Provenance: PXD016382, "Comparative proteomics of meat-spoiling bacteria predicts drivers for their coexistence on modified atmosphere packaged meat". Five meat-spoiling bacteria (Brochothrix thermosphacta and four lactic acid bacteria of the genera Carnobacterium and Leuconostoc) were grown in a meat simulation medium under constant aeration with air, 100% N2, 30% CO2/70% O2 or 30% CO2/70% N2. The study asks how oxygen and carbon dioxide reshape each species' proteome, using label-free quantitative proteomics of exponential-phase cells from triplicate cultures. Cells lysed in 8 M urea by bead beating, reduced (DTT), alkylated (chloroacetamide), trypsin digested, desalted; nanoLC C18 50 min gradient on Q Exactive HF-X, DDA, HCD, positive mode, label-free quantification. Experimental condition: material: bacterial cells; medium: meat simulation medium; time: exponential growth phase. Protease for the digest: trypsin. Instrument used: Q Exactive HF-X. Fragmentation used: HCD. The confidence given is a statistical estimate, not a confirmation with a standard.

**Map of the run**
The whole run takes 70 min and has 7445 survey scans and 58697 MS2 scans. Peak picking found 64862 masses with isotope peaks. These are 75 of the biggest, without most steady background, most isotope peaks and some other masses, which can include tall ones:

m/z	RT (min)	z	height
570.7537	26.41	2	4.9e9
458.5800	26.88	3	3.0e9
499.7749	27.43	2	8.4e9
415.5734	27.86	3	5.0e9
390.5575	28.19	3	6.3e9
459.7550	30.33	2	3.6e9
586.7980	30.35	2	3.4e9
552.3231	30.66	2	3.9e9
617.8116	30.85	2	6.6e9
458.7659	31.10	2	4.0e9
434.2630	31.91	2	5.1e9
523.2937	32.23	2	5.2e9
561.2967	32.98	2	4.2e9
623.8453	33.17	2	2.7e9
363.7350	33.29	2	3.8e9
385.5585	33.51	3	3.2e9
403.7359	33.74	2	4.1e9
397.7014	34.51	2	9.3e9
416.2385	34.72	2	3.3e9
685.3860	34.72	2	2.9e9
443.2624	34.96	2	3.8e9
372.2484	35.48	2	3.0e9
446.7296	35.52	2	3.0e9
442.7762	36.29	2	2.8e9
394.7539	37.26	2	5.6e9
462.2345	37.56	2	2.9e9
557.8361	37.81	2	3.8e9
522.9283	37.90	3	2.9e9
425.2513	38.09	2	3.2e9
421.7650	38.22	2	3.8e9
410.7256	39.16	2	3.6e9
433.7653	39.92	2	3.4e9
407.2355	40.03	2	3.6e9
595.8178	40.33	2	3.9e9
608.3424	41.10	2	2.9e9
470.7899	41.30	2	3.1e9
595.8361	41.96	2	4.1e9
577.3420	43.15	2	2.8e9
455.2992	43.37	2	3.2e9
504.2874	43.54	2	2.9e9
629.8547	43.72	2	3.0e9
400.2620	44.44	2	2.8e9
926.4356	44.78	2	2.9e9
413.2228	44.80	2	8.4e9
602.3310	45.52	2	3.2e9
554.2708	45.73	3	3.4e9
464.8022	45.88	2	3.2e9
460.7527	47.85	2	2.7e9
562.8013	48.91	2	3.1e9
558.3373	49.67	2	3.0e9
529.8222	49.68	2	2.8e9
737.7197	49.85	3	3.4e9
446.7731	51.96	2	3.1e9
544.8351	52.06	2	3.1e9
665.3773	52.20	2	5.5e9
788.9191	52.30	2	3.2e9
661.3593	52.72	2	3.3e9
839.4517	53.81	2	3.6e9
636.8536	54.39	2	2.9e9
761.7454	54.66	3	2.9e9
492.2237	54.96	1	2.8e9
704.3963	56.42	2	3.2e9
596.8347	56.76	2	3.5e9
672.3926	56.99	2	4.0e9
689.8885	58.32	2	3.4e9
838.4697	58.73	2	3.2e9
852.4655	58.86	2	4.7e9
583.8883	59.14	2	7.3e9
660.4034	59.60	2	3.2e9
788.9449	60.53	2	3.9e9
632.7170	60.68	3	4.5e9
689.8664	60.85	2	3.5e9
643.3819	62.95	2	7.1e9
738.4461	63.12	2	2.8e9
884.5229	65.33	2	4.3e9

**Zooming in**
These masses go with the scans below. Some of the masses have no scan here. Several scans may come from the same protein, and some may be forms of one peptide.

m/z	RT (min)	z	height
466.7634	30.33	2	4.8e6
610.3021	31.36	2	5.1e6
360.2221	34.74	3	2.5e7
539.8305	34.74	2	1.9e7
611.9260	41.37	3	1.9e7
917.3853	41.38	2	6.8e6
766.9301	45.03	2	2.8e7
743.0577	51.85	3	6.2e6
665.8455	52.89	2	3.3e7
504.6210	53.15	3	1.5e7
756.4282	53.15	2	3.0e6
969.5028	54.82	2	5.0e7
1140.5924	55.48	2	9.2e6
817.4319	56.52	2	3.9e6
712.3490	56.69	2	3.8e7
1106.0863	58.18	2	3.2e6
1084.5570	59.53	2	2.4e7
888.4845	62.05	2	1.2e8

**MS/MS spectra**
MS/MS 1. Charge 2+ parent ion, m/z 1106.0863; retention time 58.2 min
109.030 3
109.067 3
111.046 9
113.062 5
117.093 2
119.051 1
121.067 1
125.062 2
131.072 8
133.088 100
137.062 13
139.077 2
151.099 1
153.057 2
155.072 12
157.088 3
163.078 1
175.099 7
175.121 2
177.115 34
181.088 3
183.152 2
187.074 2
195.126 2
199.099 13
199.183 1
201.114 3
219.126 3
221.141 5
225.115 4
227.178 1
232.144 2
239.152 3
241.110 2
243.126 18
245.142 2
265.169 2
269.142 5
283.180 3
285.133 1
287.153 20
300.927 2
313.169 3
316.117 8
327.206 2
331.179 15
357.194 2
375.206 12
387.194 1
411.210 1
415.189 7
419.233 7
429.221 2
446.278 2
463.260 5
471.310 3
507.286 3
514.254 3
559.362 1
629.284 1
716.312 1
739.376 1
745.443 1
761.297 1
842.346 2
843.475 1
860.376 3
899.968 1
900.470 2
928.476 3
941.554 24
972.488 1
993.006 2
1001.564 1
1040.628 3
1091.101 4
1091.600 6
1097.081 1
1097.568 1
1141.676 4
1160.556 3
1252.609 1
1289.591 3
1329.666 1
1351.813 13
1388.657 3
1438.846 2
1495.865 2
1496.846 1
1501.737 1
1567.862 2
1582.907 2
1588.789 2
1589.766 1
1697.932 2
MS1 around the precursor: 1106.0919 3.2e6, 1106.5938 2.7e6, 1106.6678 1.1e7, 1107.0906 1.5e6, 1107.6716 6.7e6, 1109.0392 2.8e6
Proposed peptide: LLEGPISLVEGMENEEPAKR
Probability correct: 0.90
Other candidates: none close
From: Rrf2 family transcriptional regulator (cymR, A0A1D2KB65)
Fragment matches: y1 (175.12), a2 (199.18), b2 (227.18), y4 (471.31), y16++ (899.97), y16++ iso1 (900.47), y17++ (928.48), y8 (972.49), y18++ (993.01), prec-H2O++ (1097.08), prec-NH3++ (1097.57), y10 (1160.56), y11 (1289.59), y12 (1388.66), y13 (1501.74), y14 (1588.79)

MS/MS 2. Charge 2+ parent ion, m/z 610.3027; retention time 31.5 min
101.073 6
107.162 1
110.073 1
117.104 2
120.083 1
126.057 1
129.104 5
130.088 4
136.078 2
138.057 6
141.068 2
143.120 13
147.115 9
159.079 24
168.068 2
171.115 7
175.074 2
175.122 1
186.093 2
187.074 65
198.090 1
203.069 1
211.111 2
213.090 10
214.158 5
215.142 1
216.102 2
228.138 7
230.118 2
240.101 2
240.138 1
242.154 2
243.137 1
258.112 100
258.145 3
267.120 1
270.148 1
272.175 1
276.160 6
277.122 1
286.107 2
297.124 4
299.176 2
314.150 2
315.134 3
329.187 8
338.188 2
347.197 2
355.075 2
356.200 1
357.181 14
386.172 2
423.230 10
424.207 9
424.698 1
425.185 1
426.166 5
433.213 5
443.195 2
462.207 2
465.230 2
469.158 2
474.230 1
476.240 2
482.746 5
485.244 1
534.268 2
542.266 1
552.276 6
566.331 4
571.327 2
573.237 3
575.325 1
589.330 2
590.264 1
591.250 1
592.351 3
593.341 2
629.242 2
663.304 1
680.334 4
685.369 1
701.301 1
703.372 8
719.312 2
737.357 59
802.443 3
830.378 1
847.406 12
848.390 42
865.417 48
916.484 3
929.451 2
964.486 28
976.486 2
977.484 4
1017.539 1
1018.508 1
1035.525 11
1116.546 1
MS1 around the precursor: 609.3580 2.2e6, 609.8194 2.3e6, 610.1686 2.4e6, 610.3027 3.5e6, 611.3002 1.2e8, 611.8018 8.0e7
Proposed peptide: DSTNVNIEAEK
Probability correct: 0.90
Other candidates: none close
From: Alpha/beta hydrolase (CNY62_12350, A0A291C161)
Fragment matches: y1-H2O (129.10), y1-NH3 (130.09), y1 (147.12), a2 (175.07), b2 (203.07), y2-H2O (258.15), y2 (276.16), b3-H2O (286.11), y3-H2O (329.19), y3 (347.20), y4 (476.24), y5 (589.33), y6-H2O (685.37), y6 (703.37), y7 (802.44), y8 (916.48), y9 (1017.54)
Probably co-isolated: DAAVQGQEFEK, charge 2, m/z 611.30; its peaks: b2 (187.07), b3 (258.11), b4 (357.18), y3 (423.23), b5 (485.24), b6 (542.27), y4 (552.28), y5 (680.33), y6 (737.36), y7 (865.42), y8 (964.49), y9 (1035.53)

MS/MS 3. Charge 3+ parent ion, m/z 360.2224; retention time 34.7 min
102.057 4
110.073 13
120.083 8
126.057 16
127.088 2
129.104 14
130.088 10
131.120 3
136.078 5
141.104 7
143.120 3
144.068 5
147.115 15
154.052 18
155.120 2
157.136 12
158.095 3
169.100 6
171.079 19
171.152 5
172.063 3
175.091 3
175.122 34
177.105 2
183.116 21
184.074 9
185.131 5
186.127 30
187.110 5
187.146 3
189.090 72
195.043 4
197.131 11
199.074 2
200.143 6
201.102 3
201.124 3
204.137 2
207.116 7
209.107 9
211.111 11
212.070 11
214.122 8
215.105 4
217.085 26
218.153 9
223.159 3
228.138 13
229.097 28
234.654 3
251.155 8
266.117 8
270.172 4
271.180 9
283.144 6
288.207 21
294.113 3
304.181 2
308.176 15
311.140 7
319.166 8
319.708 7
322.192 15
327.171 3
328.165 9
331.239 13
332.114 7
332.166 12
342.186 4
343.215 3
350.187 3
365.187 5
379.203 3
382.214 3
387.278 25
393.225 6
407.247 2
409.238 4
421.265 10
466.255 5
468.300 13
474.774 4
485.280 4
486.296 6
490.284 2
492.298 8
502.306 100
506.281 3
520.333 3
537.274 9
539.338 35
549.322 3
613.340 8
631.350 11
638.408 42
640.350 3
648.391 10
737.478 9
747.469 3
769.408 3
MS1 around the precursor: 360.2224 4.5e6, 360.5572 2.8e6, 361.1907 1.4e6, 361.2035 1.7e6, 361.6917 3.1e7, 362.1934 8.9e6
Proposed peptide: LNNVVAHLAK
Probability correct: 0.99
Other candidates: none close
From: UDP-N-acetylmuramoyl-tripeptide--D-alanyl-D-alanine ligase (murF, A0A291C1D6)
Fragment matches: H immonium (110.07), y1-H2O (129.10), y1-NH3 (130.09), y1 (147.12), a2 (200.14), y2-NH3 (201.12), b2-NH3 (211.11), y2 (218.15), b2 (228.14), y4++ (234.65), y5++ (270.17), int(VAH) (308.18), y6++ (319.71), int(AHL) (322.19), int(NNV) (328.17), y3 (331.24), b3 (342.19), int(VVAH) (407.25), int(VAHL) (421.27), y4 (468.30), y9-NH3++ (474.77), y5 (539.34), y6 (638.41), y7 (737.48)

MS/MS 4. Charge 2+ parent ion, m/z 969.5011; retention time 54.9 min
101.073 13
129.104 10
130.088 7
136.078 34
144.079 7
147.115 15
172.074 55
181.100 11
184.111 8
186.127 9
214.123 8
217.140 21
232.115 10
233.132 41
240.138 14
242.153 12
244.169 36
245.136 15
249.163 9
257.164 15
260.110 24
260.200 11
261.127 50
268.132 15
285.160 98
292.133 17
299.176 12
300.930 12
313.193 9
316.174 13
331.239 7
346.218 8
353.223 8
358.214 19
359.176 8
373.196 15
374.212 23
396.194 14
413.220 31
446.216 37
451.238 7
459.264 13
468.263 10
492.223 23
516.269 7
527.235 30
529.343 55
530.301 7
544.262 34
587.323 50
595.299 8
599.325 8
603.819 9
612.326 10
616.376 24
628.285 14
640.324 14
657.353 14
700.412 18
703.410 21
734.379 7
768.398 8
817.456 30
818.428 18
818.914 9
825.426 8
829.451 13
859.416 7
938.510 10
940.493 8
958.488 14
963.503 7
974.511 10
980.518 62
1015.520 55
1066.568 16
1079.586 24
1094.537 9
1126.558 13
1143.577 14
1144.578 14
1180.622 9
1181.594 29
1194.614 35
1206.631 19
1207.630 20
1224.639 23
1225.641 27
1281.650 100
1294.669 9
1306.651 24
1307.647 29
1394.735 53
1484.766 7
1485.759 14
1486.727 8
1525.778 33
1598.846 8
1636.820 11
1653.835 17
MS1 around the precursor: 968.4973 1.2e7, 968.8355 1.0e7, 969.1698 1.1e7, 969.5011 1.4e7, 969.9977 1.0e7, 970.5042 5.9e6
Proposed peptide: NGIQMLSDVYNSSPTALK
Probability correct: 0.99
Other candidates: none close
From: UDP-N-acetylmuramoyl-tripeptide--D-alanyl-D-alanine ligase (murF, A0A291C1D6)
Fragment matches: Q immonium (101.07), y1-H2O (129.10), y1-NH3 (130.09), Y immonium (136.08), a2 (144.08), y1 (147.12), b2 (172.07), int(ML-CO) (217.14), int(QM-CO) (232.12), int(IQ) (242.15), int(ML) (245.14), a3 (257.16), int(QM) (260.11), y2 (260.20), b3-NH3 (268.13), b3 (285.16), int(GIQ) (299.18), y3 (331.24), int(IQM) (373.20), b4-NH3 (396.19), b4 (413.22), a5 (516.27), b5-NH3 (527.24), y5 (529.34), b5 (544.26), y6 (616.38), b6-NH3 (640.32), b6 (657.35), y7 (703.41), y8 (817.46), y15-NH3++ (818.91), b8 (859.42), b9 (958.49), y9 (980.52), y10 (1079.59), y11 (1194.61), y12 (1281.65), y13 (1394.74), y14 (1525.78), y15-NH3 (1636.82), y15 (1653.84)

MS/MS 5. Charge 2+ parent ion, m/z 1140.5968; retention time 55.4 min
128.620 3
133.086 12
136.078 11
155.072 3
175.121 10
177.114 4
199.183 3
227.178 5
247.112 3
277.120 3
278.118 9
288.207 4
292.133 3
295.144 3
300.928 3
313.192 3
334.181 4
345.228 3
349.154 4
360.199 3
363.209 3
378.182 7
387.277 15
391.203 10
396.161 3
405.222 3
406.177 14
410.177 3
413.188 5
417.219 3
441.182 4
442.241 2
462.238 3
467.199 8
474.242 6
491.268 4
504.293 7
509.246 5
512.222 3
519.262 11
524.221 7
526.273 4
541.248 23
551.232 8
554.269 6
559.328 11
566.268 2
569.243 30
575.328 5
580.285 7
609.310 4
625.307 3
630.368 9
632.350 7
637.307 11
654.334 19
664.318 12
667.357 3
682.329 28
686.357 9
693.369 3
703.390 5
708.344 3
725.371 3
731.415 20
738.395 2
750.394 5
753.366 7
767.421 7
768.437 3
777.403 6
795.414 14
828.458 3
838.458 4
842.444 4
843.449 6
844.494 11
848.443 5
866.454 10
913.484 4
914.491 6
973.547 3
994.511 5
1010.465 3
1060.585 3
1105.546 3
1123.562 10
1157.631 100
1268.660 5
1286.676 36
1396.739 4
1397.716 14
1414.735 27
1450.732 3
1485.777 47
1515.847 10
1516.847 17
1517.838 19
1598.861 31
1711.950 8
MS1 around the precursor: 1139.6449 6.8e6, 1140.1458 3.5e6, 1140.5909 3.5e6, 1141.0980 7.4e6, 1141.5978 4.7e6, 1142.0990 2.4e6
Proposed peptide: GAYGGYILAQEPSEITAGDVIR
Probability correct: 0.99
Other candidates: none close
From: Rrf2 family transcriptional regulator (cymR, A0A1D2KB65)
Fragment matches: Y immonium (136.08), y1 (175.12), int(IL-CO) (199.18), int(IL) (227.18), int(YGG) (278.12), y2 (288.21), b3 (292.13), int(LAQ) (313.19), int(GYI) (334.18), b4 (349.15), a5 (378.18), y3 (387.28), int(GGYI) (391.20), b5 (406.18), int(YGGY) (441.18), a6 (541.25), b6-H2O (551.23), y5 (559.33), b6 (569.24), y6 (630.37), a7 (654.33), b7-H2O (664.32), b7 (682.33), y7 (731.42), a8 (767.42), b8-H2O (777.40), b8 (795.41), a9 (838.46), y8 (844.49), b9-H2O (848.44), b9 (866.45), y9 (973.55), b10 (994.51), y10 (1060.59), b11-H2O (1105.55), b11 (1123.56), y11 (1157.63), y12-H2O (1268.66), y12 (1286.68), y13-NH3 (1397.72), y13 (1414.74), y14 (1485.78), y15 (1598.86), y16 (1711.95)

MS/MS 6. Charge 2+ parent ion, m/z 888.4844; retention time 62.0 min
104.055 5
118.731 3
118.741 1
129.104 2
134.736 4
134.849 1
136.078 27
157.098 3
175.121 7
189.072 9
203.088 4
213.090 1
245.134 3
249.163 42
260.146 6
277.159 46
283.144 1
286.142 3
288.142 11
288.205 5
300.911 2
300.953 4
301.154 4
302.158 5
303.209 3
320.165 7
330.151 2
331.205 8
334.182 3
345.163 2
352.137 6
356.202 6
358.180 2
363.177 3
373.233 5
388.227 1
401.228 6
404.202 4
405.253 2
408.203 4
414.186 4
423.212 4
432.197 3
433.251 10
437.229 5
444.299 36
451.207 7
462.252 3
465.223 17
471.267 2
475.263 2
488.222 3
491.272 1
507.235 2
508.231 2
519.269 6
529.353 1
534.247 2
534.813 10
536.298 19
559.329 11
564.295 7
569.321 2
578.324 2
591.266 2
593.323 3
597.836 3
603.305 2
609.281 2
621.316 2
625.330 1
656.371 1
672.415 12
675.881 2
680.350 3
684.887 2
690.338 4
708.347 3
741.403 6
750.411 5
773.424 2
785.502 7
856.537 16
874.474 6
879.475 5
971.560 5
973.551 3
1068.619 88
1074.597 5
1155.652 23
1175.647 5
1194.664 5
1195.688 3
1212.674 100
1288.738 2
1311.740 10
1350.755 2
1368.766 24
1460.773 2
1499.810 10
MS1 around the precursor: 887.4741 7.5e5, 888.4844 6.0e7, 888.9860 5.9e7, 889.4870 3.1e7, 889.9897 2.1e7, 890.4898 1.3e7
Proposed peptide: YLMGVGSPDALIDGVIR
Probability correct: 0.99
Other candidates: none close
From: Queuine tRNA-ribosyltransferase (tgt, A0A1D2LQ71)
Fragment matches: M immonium (104.06), int(GV-CO) (129.10), Y immonium (136.08), int(GV) (157.10), y1 (175.12), int(MG) (189.07), int(PD) (213.09), int(LM) (245.13), a2 (249.16), b2 (277.16), int(IDG) (286.14), int(MGV) (288.14), y2 (288.21), int(GVGS) (301.15), int(LMG) (302.16), int(MGVG) (345.16), int(LMGV) (401.23), b3 (408.20), a4 (437.23), y4 (444.30), b4 (465.22), y10++ (534.81), a5 (536.30), y5 (559.33), b5 (564.30), y11-H2O++ (569.32), y11++ (578.32), a6 (593.32), y12-H2O++ (597.84), b6-H2O (603.31), b6 (621.32), int(PDALID) (625.33), y13++ (656.37), y6 (672.42), y14-H2O++ (675.88), a7 (680.35), y14++ (684.89), b7-H2O (690.34), b7 (708.35), y15-H2O++ (741.40), y15++ (750.41), y7 (785.50), y8 (856.54), prec-H2O++ (879.48), y9 (971.56), y10 (1068.62), y11 (1155.65), y12-H2O (1194.66), y12 (1212.67), y13 (1311.74), y14-H2O (1350.76), y14 (1368.77), y15 (1499.81)
Probably co-isolated: MALGDLTTVTEDLQIR, charge 2, m/z 888.47; its peaks: b2 (203.09), b5 (488.22), y4 (529.35), y6 (773.42), y7 (874.47), y8 (973.55), y9 (1074.60), y10 (1175.65), y13 (1460.77)

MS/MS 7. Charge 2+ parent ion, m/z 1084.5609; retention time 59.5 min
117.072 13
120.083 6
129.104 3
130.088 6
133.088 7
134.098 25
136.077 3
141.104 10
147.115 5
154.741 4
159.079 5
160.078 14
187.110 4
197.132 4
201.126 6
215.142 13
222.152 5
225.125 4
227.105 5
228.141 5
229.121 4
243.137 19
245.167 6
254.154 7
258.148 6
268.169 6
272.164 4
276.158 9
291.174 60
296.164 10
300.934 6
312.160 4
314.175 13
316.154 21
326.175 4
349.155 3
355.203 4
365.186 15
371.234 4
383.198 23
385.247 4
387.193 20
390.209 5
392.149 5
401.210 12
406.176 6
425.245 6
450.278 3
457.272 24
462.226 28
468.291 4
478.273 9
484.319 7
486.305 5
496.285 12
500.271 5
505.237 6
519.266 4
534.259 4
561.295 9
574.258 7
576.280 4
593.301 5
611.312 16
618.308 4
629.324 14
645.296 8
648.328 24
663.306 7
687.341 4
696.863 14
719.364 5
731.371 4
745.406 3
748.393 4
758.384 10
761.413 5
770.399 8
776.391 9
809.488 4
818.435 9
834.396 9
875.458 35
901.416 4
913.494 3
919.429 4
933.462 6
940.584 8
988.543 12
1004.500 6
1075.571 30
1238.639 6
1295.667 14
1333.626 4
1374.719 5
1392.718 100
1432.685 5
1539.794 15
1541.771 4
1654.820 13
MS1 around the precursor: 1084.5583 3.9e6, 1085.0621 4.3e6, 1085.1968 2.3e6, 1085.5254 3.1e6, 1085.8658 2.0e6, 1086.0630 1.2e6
Proposed peptide: ELASLDFPGYSIGGLSVGEEK
Probability correct: 0.99
Other candidates: none close
From: Queuine tRNA-ribosyltransferase (tgt, A0A1D2LQ71)
Fragment matches: F immonium (120.08), y1-H2O (129.10), y1-NH3 (130.09), Y immonium (136.08), y1 (147.12), int(AS) (159.08), int(SV) (187.11), int(SL) (201.13), a2 (215.14), b2-H2O (225.13), int(LD) (229.12), b2 (243.14), int(LAS-H2O) (254.15), y2-H2O (258.15), int(LAS) (272.16), y2 (276.16), b3-H2O (296.16), b3 (314.18), int(SLD) (316.15), b4-H2O (383.20), int(LASL) (385.25), y3-H2O (387.19), b4 (401.21), y4 (462.23), b5-H2O (496.29), y5 (561.30), b6-H2O (611.31), b6 (629.32), y6 (648.33), y14++ (696.86), a7 (748.39), b7-H2O (758.38), y7 (761.41), y15++ (770.40), b7 (776.39), y8 (818.44), y9 (875.46), y10 (988.54), y11 (1075.57), y12 (1238.64), y13 (1295.67), y14-H2O (1374.72), y14 (1392.72), y15 (1539.79), y16 (1654.82)

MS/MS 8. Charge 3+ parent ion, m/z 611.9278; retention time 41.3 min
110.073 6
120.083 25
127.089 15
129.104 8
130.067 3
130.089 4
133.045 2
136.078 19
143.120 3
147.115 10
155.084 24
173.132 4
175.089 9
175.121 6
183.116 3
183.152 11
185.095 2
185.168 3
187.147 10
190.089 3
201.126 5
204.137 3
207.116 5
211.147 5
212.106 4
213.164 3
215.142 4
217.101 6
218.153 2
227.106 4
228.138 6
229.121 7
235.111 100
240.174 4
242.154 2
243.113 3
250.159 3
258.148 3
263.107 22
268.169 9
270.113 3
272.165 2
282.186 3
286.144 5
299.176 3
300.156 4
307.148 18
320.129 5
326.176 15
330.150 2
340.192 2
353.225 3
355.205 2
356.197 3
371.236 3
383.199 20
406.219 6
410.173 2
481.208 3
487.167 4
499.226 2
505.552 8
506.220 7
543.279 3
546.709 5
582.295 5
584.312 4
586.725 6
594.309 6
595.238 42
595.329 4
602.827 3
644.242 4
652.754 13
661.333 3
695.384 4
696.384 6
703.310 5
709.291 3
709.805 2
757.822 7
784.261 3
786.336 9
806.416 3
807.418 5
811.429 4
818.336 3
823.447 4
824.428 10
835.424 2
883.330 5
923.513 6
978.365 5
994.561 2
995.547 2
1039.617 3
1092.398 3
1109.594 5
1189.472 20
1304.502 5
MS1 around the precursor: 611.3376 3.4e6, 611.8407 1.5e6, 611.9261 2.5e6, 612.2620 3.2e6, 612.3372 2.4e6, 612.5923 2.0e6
Proposed peptide: DFGPLDPNC(cam)DC(cam)HVC(cam)K
Probability correct: 0.99
Other candidates: none close
From: Queuine tRNA-ribosyltransferase (tgt, A0A1D2LQ71)
Fragment matches: H immonium (110.07), F immonium (120.08), int(GP-CO) (127.09), y1-H2O (129.10), y1-NH3 (130.09), C(cam) immonium (133.05), y1 (147.12), int(GP) (155.08), int(PL-CO) (183.15), int(LD-CO) (201.13), int(PL) (211.15), int(PN) (212.11), int(LD) (229.12), a2 (235.11), b2 (263.11), int(GPL) (268.17), y2 (307.15), b3 (320.13), int(PLD) (326.18), int(GPLD) (383.20), y3 (406.22), int(DPNC(cam)) (487.17), y12+++ (505.55), y4 (543.28), y8++ (546.71), y9-NH3++ (586.73), y9++ (595.24), y10-NH3++ (644.24), y10++ (652.75), y5 (703.31), y11++ (709.29), y12++ (757.82), int(PNC(cam)DC(cam)H) (784.26), y13++ (786.34), y6 (818.34), y7 (978.37), y9 (1189.47), y10 (1304.50)

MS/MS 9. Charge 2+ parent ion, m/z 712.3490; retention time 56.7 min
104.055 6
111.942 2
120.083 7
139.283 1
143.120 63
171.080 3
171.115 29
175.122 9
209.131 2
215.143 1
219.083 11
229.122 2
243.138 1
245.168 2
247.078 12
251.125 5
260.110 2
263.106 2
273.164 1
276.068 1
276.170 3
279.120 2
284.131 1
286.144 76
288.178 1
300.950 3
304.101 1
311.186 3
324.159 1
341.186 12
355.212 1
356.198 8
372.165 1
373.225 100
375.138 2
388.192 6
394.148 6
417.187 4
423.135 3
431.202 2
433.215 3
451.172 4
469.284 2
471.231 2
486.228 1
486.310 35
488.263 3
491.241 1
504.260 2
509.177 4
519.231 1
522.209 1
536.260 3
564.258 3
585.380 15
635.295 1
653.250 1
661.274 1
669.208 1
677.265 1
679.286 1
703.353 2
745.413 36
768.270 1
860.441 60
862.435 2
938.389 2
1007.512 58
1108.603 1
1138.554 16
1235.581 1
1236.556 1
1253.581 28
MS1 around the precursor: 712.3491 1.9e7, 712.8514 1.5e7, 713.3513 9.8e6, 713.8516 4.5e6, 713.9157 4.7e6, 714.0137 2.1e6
Proposed peptide: GIDMFDC(cam)VLPTR
Probability correct: 0.99
Other candidates: none close
From: Queuine tRNA-ribosyltransferase (tgt, A0A1D2LQ71)
Fragment matches: M immonium (104.06), F immonium (120.08), a2 (143.12), b2 (171.12), y1 (175.12), int(DM-CO) (219.08), int(ID) (229.12), int(DM) (247.08), int(MF-CO) (251.13), int(C(cam)V) (260.11), int(FD) (263.11), int(DC(cam)) (276.07), y2 (276.17), int(MF) (279.12), b3 (286.14), y3-H2O (355.21), y3-NH3 (356.20), y3 (373.23), int(DC(cam)V) (375.14), int(DMF) (394.15), b4 (417.19), y4-NH3 (469.28), y4 (486.31), y8++ (504.26), int(DMFD) (509.18), int(FDC(cam)V) (522.21), a5 (536.26), b5 (564.26), y5 (585.38), b6-H2O (661.27), b6 (679.29), y6 (745.41), y7 (860.44), b8 (938.39), y8 (1007.51), y9 (1138.55), y10-H2O (1235.58), y10-NH3 (1236.56), y10 (1253.58)

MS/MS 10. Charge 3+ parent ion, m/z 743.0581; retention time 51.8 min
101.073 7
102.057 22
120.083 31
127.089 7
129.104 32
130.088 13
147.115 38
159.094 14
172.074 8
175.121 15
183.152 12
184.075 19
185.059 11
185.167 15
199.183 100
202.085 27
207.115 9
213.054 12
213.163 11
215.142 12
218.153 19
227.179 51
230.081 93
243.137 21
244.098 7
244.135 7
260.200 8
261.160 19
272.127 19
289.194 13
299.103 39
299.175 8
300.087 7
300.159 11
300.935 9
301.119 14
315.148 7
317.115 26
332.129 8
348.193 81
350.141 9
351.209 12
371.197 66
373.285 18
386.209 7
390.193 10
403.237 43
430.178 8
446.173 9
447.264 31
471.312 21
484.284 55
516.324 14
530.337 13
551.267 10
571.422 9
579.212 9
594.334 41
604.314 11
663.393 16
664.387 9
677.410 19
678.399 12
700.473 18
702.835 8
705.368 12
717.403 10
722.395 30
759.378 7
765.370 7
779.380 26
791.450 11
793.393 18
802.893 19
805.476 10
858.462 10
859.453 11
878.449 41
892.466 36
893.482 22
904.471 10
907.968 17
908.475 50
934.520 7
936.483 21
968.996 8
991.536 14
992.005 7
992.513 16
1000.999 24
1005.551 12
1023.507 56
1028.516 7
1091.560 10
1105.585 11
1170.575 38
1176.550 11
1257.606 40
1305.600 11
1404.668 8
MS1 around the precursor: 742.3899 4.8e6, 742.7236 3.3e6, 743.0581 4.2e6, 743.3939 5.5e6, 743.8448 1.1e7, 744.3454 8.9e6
Against scan 1, this peptide measures about 15.99 Da heavier. Recurring here: scan 1's b2, y1 and y4. Shifted by that mass, divided by the ion's charge: scan 1's y10 to 1176.55, y11 to 1305.60, y12 to 1404.67, y16++ to 907.97, y17++ to 936.48.
Proposed peptide: LLEGPISLVEGM(ox)ENEEPAKR
Probability correct: 0.90
Other candidates: none close
From: Rrf2 family transcriptional regulator (cymR, A0A1D2KB65)
Fragment matches: E immonium (102.06), y1 (175.12), a2 (199.18), b2 (227.18), y4 (471.31), y9-H2O++ (551.27), y12++ (702.84), y19+++ (705.37), y13++ (759.38), y14++ (802.89), y17-CH4SO++ (904.47), y16++ (907.97), y17++ (936.48), y18-CH4SO++ (969.00), y18++ (1001.00), y10 (1176.55), y11 (1305.60), y12 (1404.67)
Probably co-isolated: NDSFDWQFVSNK, charge 2, m/z 743.84; its peaks: y1 (147.12), b2 (230.08), y2 (261.16), b3 (317.12), y3 (348.19), y4 (447.26), b5 (579.21), y5 (594.33), y6 (722.40), y7 (908.48), y8 (1023.51), y9 (1170.58), y10 (1257.61)

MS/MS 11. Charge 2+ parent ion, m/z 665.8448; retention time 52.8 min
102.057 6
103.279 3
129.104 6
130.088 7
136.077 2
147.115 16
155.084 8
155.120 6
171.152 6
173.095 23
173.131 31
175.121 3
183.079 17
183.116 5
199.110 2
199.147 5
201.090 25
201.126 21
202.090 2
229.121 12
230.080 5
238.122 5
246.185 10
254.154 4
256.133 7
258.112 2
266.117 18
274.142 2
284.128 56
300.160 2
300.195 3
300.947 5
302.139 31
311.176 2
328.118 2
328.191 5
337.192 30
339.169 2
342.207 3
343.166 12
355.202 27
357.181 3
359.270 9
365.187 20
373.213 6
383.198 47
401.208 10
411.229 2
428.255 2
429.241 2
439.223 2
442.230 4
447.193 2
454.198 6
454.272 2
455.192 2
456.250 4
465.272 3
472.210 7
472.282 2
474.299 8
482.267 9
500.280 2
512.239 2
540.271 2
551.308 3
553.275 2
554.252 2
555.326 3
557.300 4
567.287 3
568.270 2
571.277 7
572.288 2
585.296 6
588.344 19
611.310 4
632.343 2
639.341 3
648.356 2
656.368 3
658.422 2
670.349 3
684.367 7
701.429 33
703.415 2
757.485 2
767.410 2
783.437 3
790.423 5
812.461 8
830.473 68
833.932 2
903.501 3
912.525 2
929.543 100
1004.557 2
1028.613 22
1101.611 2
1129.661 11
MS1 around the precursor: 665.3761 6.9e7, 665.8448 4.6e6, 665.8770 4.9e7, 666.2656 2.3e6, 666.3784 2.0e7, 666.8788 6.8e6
Proposed peptide: DNPTLSAWDAIK
Probability correct: 0.90
Other candidates: none close
From: DUF975 domain-containing protein (CNY62_10155, A0A291KHP3)
Fragment matches: y1-H2O (129.10), y1-NH3 (130.09), y1 (147.12), b2 (230.08), y4-H2O (428.26), y4-NH3 (429.24), y10++ (551.31), y5 (632.34), y7 (790.42), y8 (903.50), y9 (1004.56), y10 (1101.61)
Probably co-isolated: EATVVELNDLVK, charge 2, m/z 665.38; its peaks: b2 (201.09), y2 (246.19), b3 (302.14), y3 (359.27), b4 (401.21), y4 (474.30), b5 (500.28), y5 (588.34), y6 (701.43), y7 (830.47), y8 (929.54), y9 (1028.61), y10 (1129.66)

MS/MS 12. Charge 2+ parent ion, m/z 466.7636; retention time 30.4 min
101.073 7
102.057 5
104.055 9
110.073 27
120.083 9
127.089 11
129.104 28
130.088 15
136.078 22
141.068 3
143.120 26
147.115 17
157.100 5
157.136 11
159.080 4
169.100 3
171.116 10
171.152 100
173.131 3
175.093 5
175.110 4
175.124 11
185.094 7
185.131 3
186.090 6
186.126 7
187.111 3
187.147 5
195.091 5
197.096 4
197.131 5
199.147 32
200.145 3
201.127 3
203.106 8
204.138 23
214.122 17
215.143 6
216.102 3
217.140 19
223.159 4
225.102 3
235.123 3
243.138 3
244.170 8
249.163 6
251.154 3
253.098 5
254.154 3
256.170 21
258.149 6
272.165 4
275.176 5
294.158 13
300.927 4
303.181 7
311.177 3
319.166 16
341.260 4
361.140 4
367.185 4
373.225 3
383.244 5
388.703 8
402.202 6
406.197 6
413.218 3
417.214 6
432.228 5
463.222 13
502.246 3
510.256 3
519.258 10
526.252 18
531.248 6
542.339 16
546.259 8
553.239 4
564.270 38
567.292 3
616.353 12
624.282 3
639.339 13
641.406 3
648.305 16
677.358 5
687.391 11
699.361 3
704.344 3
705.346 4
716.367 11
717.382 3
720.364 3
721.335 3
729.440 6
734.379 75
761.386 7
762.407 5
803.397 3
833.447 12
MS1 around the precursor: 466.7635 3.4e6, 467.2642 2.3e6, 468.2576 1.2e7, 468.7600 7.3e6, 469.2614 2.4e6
Proposed peptide: VVGITGSN(deam)GK
Probability correct: 0.99
Other candidates: none close
From: UDP-N-acetylmuramoyl-tripeptide--D-alanyl-D-alanine ligase (murF, A0A291C1D6)
Fragment matches: y1-H2O (129.10), y1-NH3 (130.09), int(TG-H2O) (141.07), int(GI-CO) (143.12), y1 (147.12), int(VG) (157.10), int(TG) (159.08), int(GI) (171.12), a2 (171.15), y2-H2O (186.13), y2-NH3 (187.11), int(IT-CO) (187.15), int(IT-H2O) (197.13), b2 (199.15), y2 (204.14), int(IT) (215.14), int(GIT-H2O) (254.15), b3 (256.17), int(GIT) (272.17), y3 (319.17), int(TGSN(deam)) (361.14), y4 (406.20), y5 (463.22), y6-H2O (546.26), y6 (564.27), y7 (677.36), y8-H2O (716.37), y8 (734.38), y9 (833.45)

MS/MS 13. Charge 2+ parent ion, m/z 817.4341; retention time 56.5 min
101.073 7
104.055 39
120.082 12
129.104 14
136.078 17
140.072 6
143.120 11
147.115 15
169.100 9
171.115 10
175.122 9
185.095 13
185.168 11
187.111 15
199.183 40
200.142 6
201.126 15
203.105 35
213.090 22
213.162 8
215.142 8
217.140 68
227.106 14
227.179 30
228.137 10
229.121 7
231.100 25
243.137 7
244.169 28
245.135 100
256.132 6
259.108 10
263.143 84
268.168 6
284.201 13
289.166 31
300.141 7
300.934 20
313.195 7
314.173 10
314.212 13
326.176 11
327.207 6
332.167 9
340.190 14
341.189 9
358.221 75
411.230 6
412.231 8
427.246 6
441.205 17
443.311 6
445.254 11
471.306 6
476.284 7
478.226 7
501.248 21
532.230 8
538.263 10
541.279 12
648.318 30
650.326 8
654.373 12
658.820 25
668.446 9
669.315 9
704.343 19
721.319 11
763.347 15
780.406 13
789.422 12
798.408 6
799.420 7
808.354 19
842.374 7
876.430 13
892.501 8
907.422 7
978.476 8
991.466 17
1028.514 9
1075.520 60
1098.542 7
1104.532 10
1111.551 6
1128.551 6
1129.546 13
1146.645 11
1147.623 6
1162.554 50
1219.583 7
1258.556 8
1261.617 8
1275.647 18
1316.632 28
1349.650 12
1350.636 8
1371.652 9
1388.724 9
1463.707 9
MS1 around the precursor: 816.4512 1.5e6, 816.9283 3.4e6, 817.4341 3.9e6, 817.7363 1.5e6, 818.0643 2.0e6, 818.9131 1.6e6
Proposed peptide: MILISPAVSGWEDSK via the M+1 peak
Probability correct: 0.99
Other candidates: none close
From: Alpha/beta hydrolase (CNY62_12350, A0A291C161)
Fragment matches: M immonium (104.06), y1-H2O (129.10), y1 (147.12), a2 (217.14), b2 (245.14), int(SPA) (256.13), int(PAV) (268.17), int(LIS) (314.21), b3 (358.22), a4 (443.31), b4 (471.31), y10++ (538.26), y6 (721.32), y7 (808.35), y8 (907.42), y10 (1075.52), y11 (1162.55), y12 (1275.65), y13 (1388.72)

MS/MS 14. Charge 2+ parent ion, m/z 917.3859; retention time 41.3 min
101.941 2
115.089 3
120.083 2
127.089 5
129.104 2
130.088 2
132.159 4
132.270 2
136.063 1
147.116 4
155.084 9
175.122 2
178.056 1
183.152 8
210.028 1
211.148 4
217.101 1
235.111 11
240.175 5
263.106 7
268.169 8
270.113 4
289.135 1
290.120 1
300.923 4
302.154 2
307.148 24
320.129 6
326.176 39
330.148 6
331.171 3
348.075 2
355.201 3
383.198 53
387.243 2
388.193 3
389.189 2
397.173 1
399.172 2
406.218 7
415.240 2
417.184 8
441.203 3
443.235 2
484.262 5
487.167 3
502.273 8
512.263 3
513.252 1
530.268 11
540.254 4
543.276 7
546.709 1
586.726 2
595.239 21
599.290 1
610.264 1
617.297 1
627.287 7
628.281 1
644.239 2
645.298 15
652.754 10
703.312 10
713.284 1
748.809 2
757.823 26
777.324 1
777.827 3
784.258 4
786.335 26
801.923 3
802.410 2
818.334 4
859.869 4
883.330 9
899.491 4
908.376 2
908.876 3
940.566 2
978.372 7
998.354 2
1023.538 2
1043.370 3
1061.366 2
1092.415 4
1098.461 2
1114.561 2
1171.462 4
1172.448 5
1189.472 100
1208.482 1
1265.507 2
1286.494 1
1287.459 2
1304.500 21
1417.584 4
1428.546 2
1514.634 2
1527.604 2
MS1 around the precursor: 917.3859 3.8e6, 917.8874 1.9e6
The same neutral mass as scan 8, in a different charge state and at about the same time. Recurring here: that scan's y7, y8++, y9, y9++, y10, y10++, y12++ and y13++.
Proposed peptide: DFGPLDPNC(cam)DC(cam)HVC(cam)K
Probability correct: 0.99
Other candidates: none close
From: Queuine tRNA-ribosyltransferase (tgt, A0A1D2LQ71)
Fragment matches: F immonium (120.08), int(GP-CO) (127.09), y1-H2O (129.10), y1-NH3 (130.09), y1 (147.12), int(GP) (155.08), int(PL-CO) (183.15), int(PL) (211.15), a2 (235.11), b2 (263.11), int(GPL) (268.17), y2-H2O (289.14), y2-NH3 (290.12), int(FGP) (302.15), y2 (307.15), b3 (320.13), int(PLD) (326.18), int(GPLD) (383.20), y3-NH3 (389.19), int(C(cam)HV) (397.17), b4-H2O (399.17), y3 (406.22), int(FGPL) (415.24), b4 (417.18), int(DPNC(cam)) (487.17), a5 (502.27), b5 (530.27), y4 (543.28), y8++ (546.71), y9-NH3++ (586.73), y9++ (595.24), a6 (617.30), b6-H2O (627.29), y10-NH3++ (644.24), b6 (645.30), y10++ (652.75), y5 (703.31), y12++ (757.82), y13-H2O++ (777.32), y13-NH3++ (777.83), int(PNC(cam)DC(cam)H) (784.26), y13++ (786.34), y6 (818.33), y14++ (859.87), prec-H2O++ (908.38), prec-NH3++ (908.88), y7 (978.37), y8 (1092.42), y9-H2O (1171.46), y9-NH3 (1172.45), y9 (1189.47), y10-H2O (1286.49), y10 (1304.50), y11 (1417.58), b12 (1428.55), y12 (1514.63)

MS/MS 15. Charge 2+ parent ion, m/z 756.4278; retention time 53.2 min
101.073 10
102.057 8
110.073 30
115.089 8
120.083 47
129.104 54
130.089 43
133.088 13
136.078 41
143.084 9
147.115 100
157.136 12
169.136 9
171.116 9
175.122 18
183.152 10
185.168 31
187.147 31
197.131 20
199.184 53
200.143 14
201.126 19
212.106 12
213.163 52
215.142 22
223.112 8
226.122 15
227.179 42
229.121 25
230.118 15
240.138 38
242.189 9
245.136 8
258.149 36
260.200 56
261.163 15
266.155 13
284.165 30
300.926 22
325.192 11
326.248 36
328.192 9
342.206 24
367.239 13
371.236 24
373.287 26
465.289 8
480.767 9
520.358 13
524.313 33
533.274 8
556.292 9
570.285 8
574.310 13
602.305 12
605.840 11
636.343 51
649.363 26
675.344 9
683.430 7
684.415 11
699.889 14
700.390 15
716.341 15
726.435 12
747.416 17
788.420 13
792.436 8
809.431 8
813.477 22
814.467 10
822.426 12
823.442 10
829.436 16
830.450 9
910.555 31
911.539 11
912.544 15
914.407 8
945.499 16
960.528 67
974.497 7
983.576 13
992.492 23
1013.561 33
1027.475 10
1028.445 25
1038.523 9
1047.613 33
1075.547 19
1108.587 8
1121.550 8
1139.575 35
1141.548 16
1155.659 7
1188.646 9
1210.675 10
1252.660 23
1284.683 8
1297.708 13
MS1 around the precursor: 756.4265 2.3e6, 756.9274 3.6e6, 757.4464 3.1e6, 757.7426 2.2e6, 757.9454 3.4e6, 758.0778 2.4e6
Proposed peptide: LTSYHNLYFLIK
Probability correct: 0.99
Other candidates: none close
From: Queuine tRNA-ribosyltransferase (tgt, A0A1D2LQ71)
Fragment matches: H immonium (110.07), F immonium (120.08), y1-H2O (129.10), y1-NH3 (130.09), Y immonium (136.08), y1 (147.12), a2 (187.15), b2-H2O (197.13), b2 (215.14), y2-H2O (242.19), y2 (260.20), b3-H2O (284.17), y3 (373.29), y4 (520.36), y8++ (524.31), b9++ (570.29), a5 (574.31), b5 (602.31), y9++ (605.84), y10++ (649.36), y5 (683.43), y11++ (699.89), y11++ iso1 (700.39), b6 (716.34), prec-H2O++ (747.42), b7 (829.44), y7 (910.56), b8-H2O (974.50), b8 (992.49), y8 (1047.61), b9-H2O (1121.55), b9 (1139.58), y9 (1210.68), b10 (1252.66), y10 (1297.71)

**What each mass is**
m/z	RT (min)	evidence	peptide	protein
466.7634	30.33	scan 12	VVGITGSN(deam)GK	murF
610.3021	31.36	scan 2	DSTNVNIEAEK	Alpha/beta hydrolase (A0A291C161)
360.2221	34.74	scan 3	LNNVVAHLAK	murF
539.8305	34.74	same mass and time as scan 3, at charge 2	LNNVVAHLAK	murF
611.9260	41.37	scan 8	DFGPLDPNC(cam)DC(cam)HVC(cam)K	tgt
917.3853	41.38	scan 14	DFGPLDPNC(cam)DC(cam)HVC(cam)K	tgt
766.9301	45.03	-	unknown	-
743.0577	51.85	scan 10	LLEGPISLVEGM(ox)ENEEPAKR	cymR
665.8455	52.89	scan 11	DNPTLSAWDAIK	DUF975 domain-containing protein (A0A291KHP3)
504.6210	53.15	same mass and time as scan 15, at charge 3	LTSYHNLYFLIK	tgt
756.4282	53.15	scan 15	LTSYHNLYFLIK	tgt
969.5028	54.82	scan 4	NGIQMLSDVYNSSPTALK	murF
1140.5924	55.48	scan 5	GAYGGYILAQEPSEITAGDVIR	cymR
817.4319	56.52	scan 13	MILISPAVSGWEDSK via the M+1 peak	Alpha/beta hydrolase (A0A291C161)
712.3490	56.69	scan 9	GIDMFDC(cam)VLPTR	tgt
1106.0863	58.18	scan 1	LLEGPISLVEGMENEEPAKR	cymR
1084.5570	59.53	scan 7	ELASLDFPGYSIGGLSVGEEK	tgt
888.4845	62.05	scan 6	YLMGVGSPDALIDGVIR	tgt

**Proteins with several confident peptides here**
- Scans 1, 5 and 10: 2 peptides of Rrf2 family transcriptional regulator (cymR, A0A1D2KB65). These scans cover residues 60-101 of its 139 residues.
- Scans 2 and 13: 2 peptides of Alpha/beta hydrolase (CNY62_12350, A0A291C161). These scans cover residues 88-102 and 134-144 of its 239 residues.
- Scans 3, 4 and 12: 3 peptides of UDP-N-acetylmuramoyl-tripeptide--D-alanyl-D-alanine ligase (murF, A0A291C1D6). These scans cover residues 105-114, 324-341 and 444-453 of its 453 residues.
- Scans 6, 7, 8, 9, 14 and 15: 5 peptides of Queuine tRNA-ribosyltransferase (tgt, A0A1D2LQ71). These scans cover residues 206-226, 247-275, 299-313 and 334-345 of its 380 residues.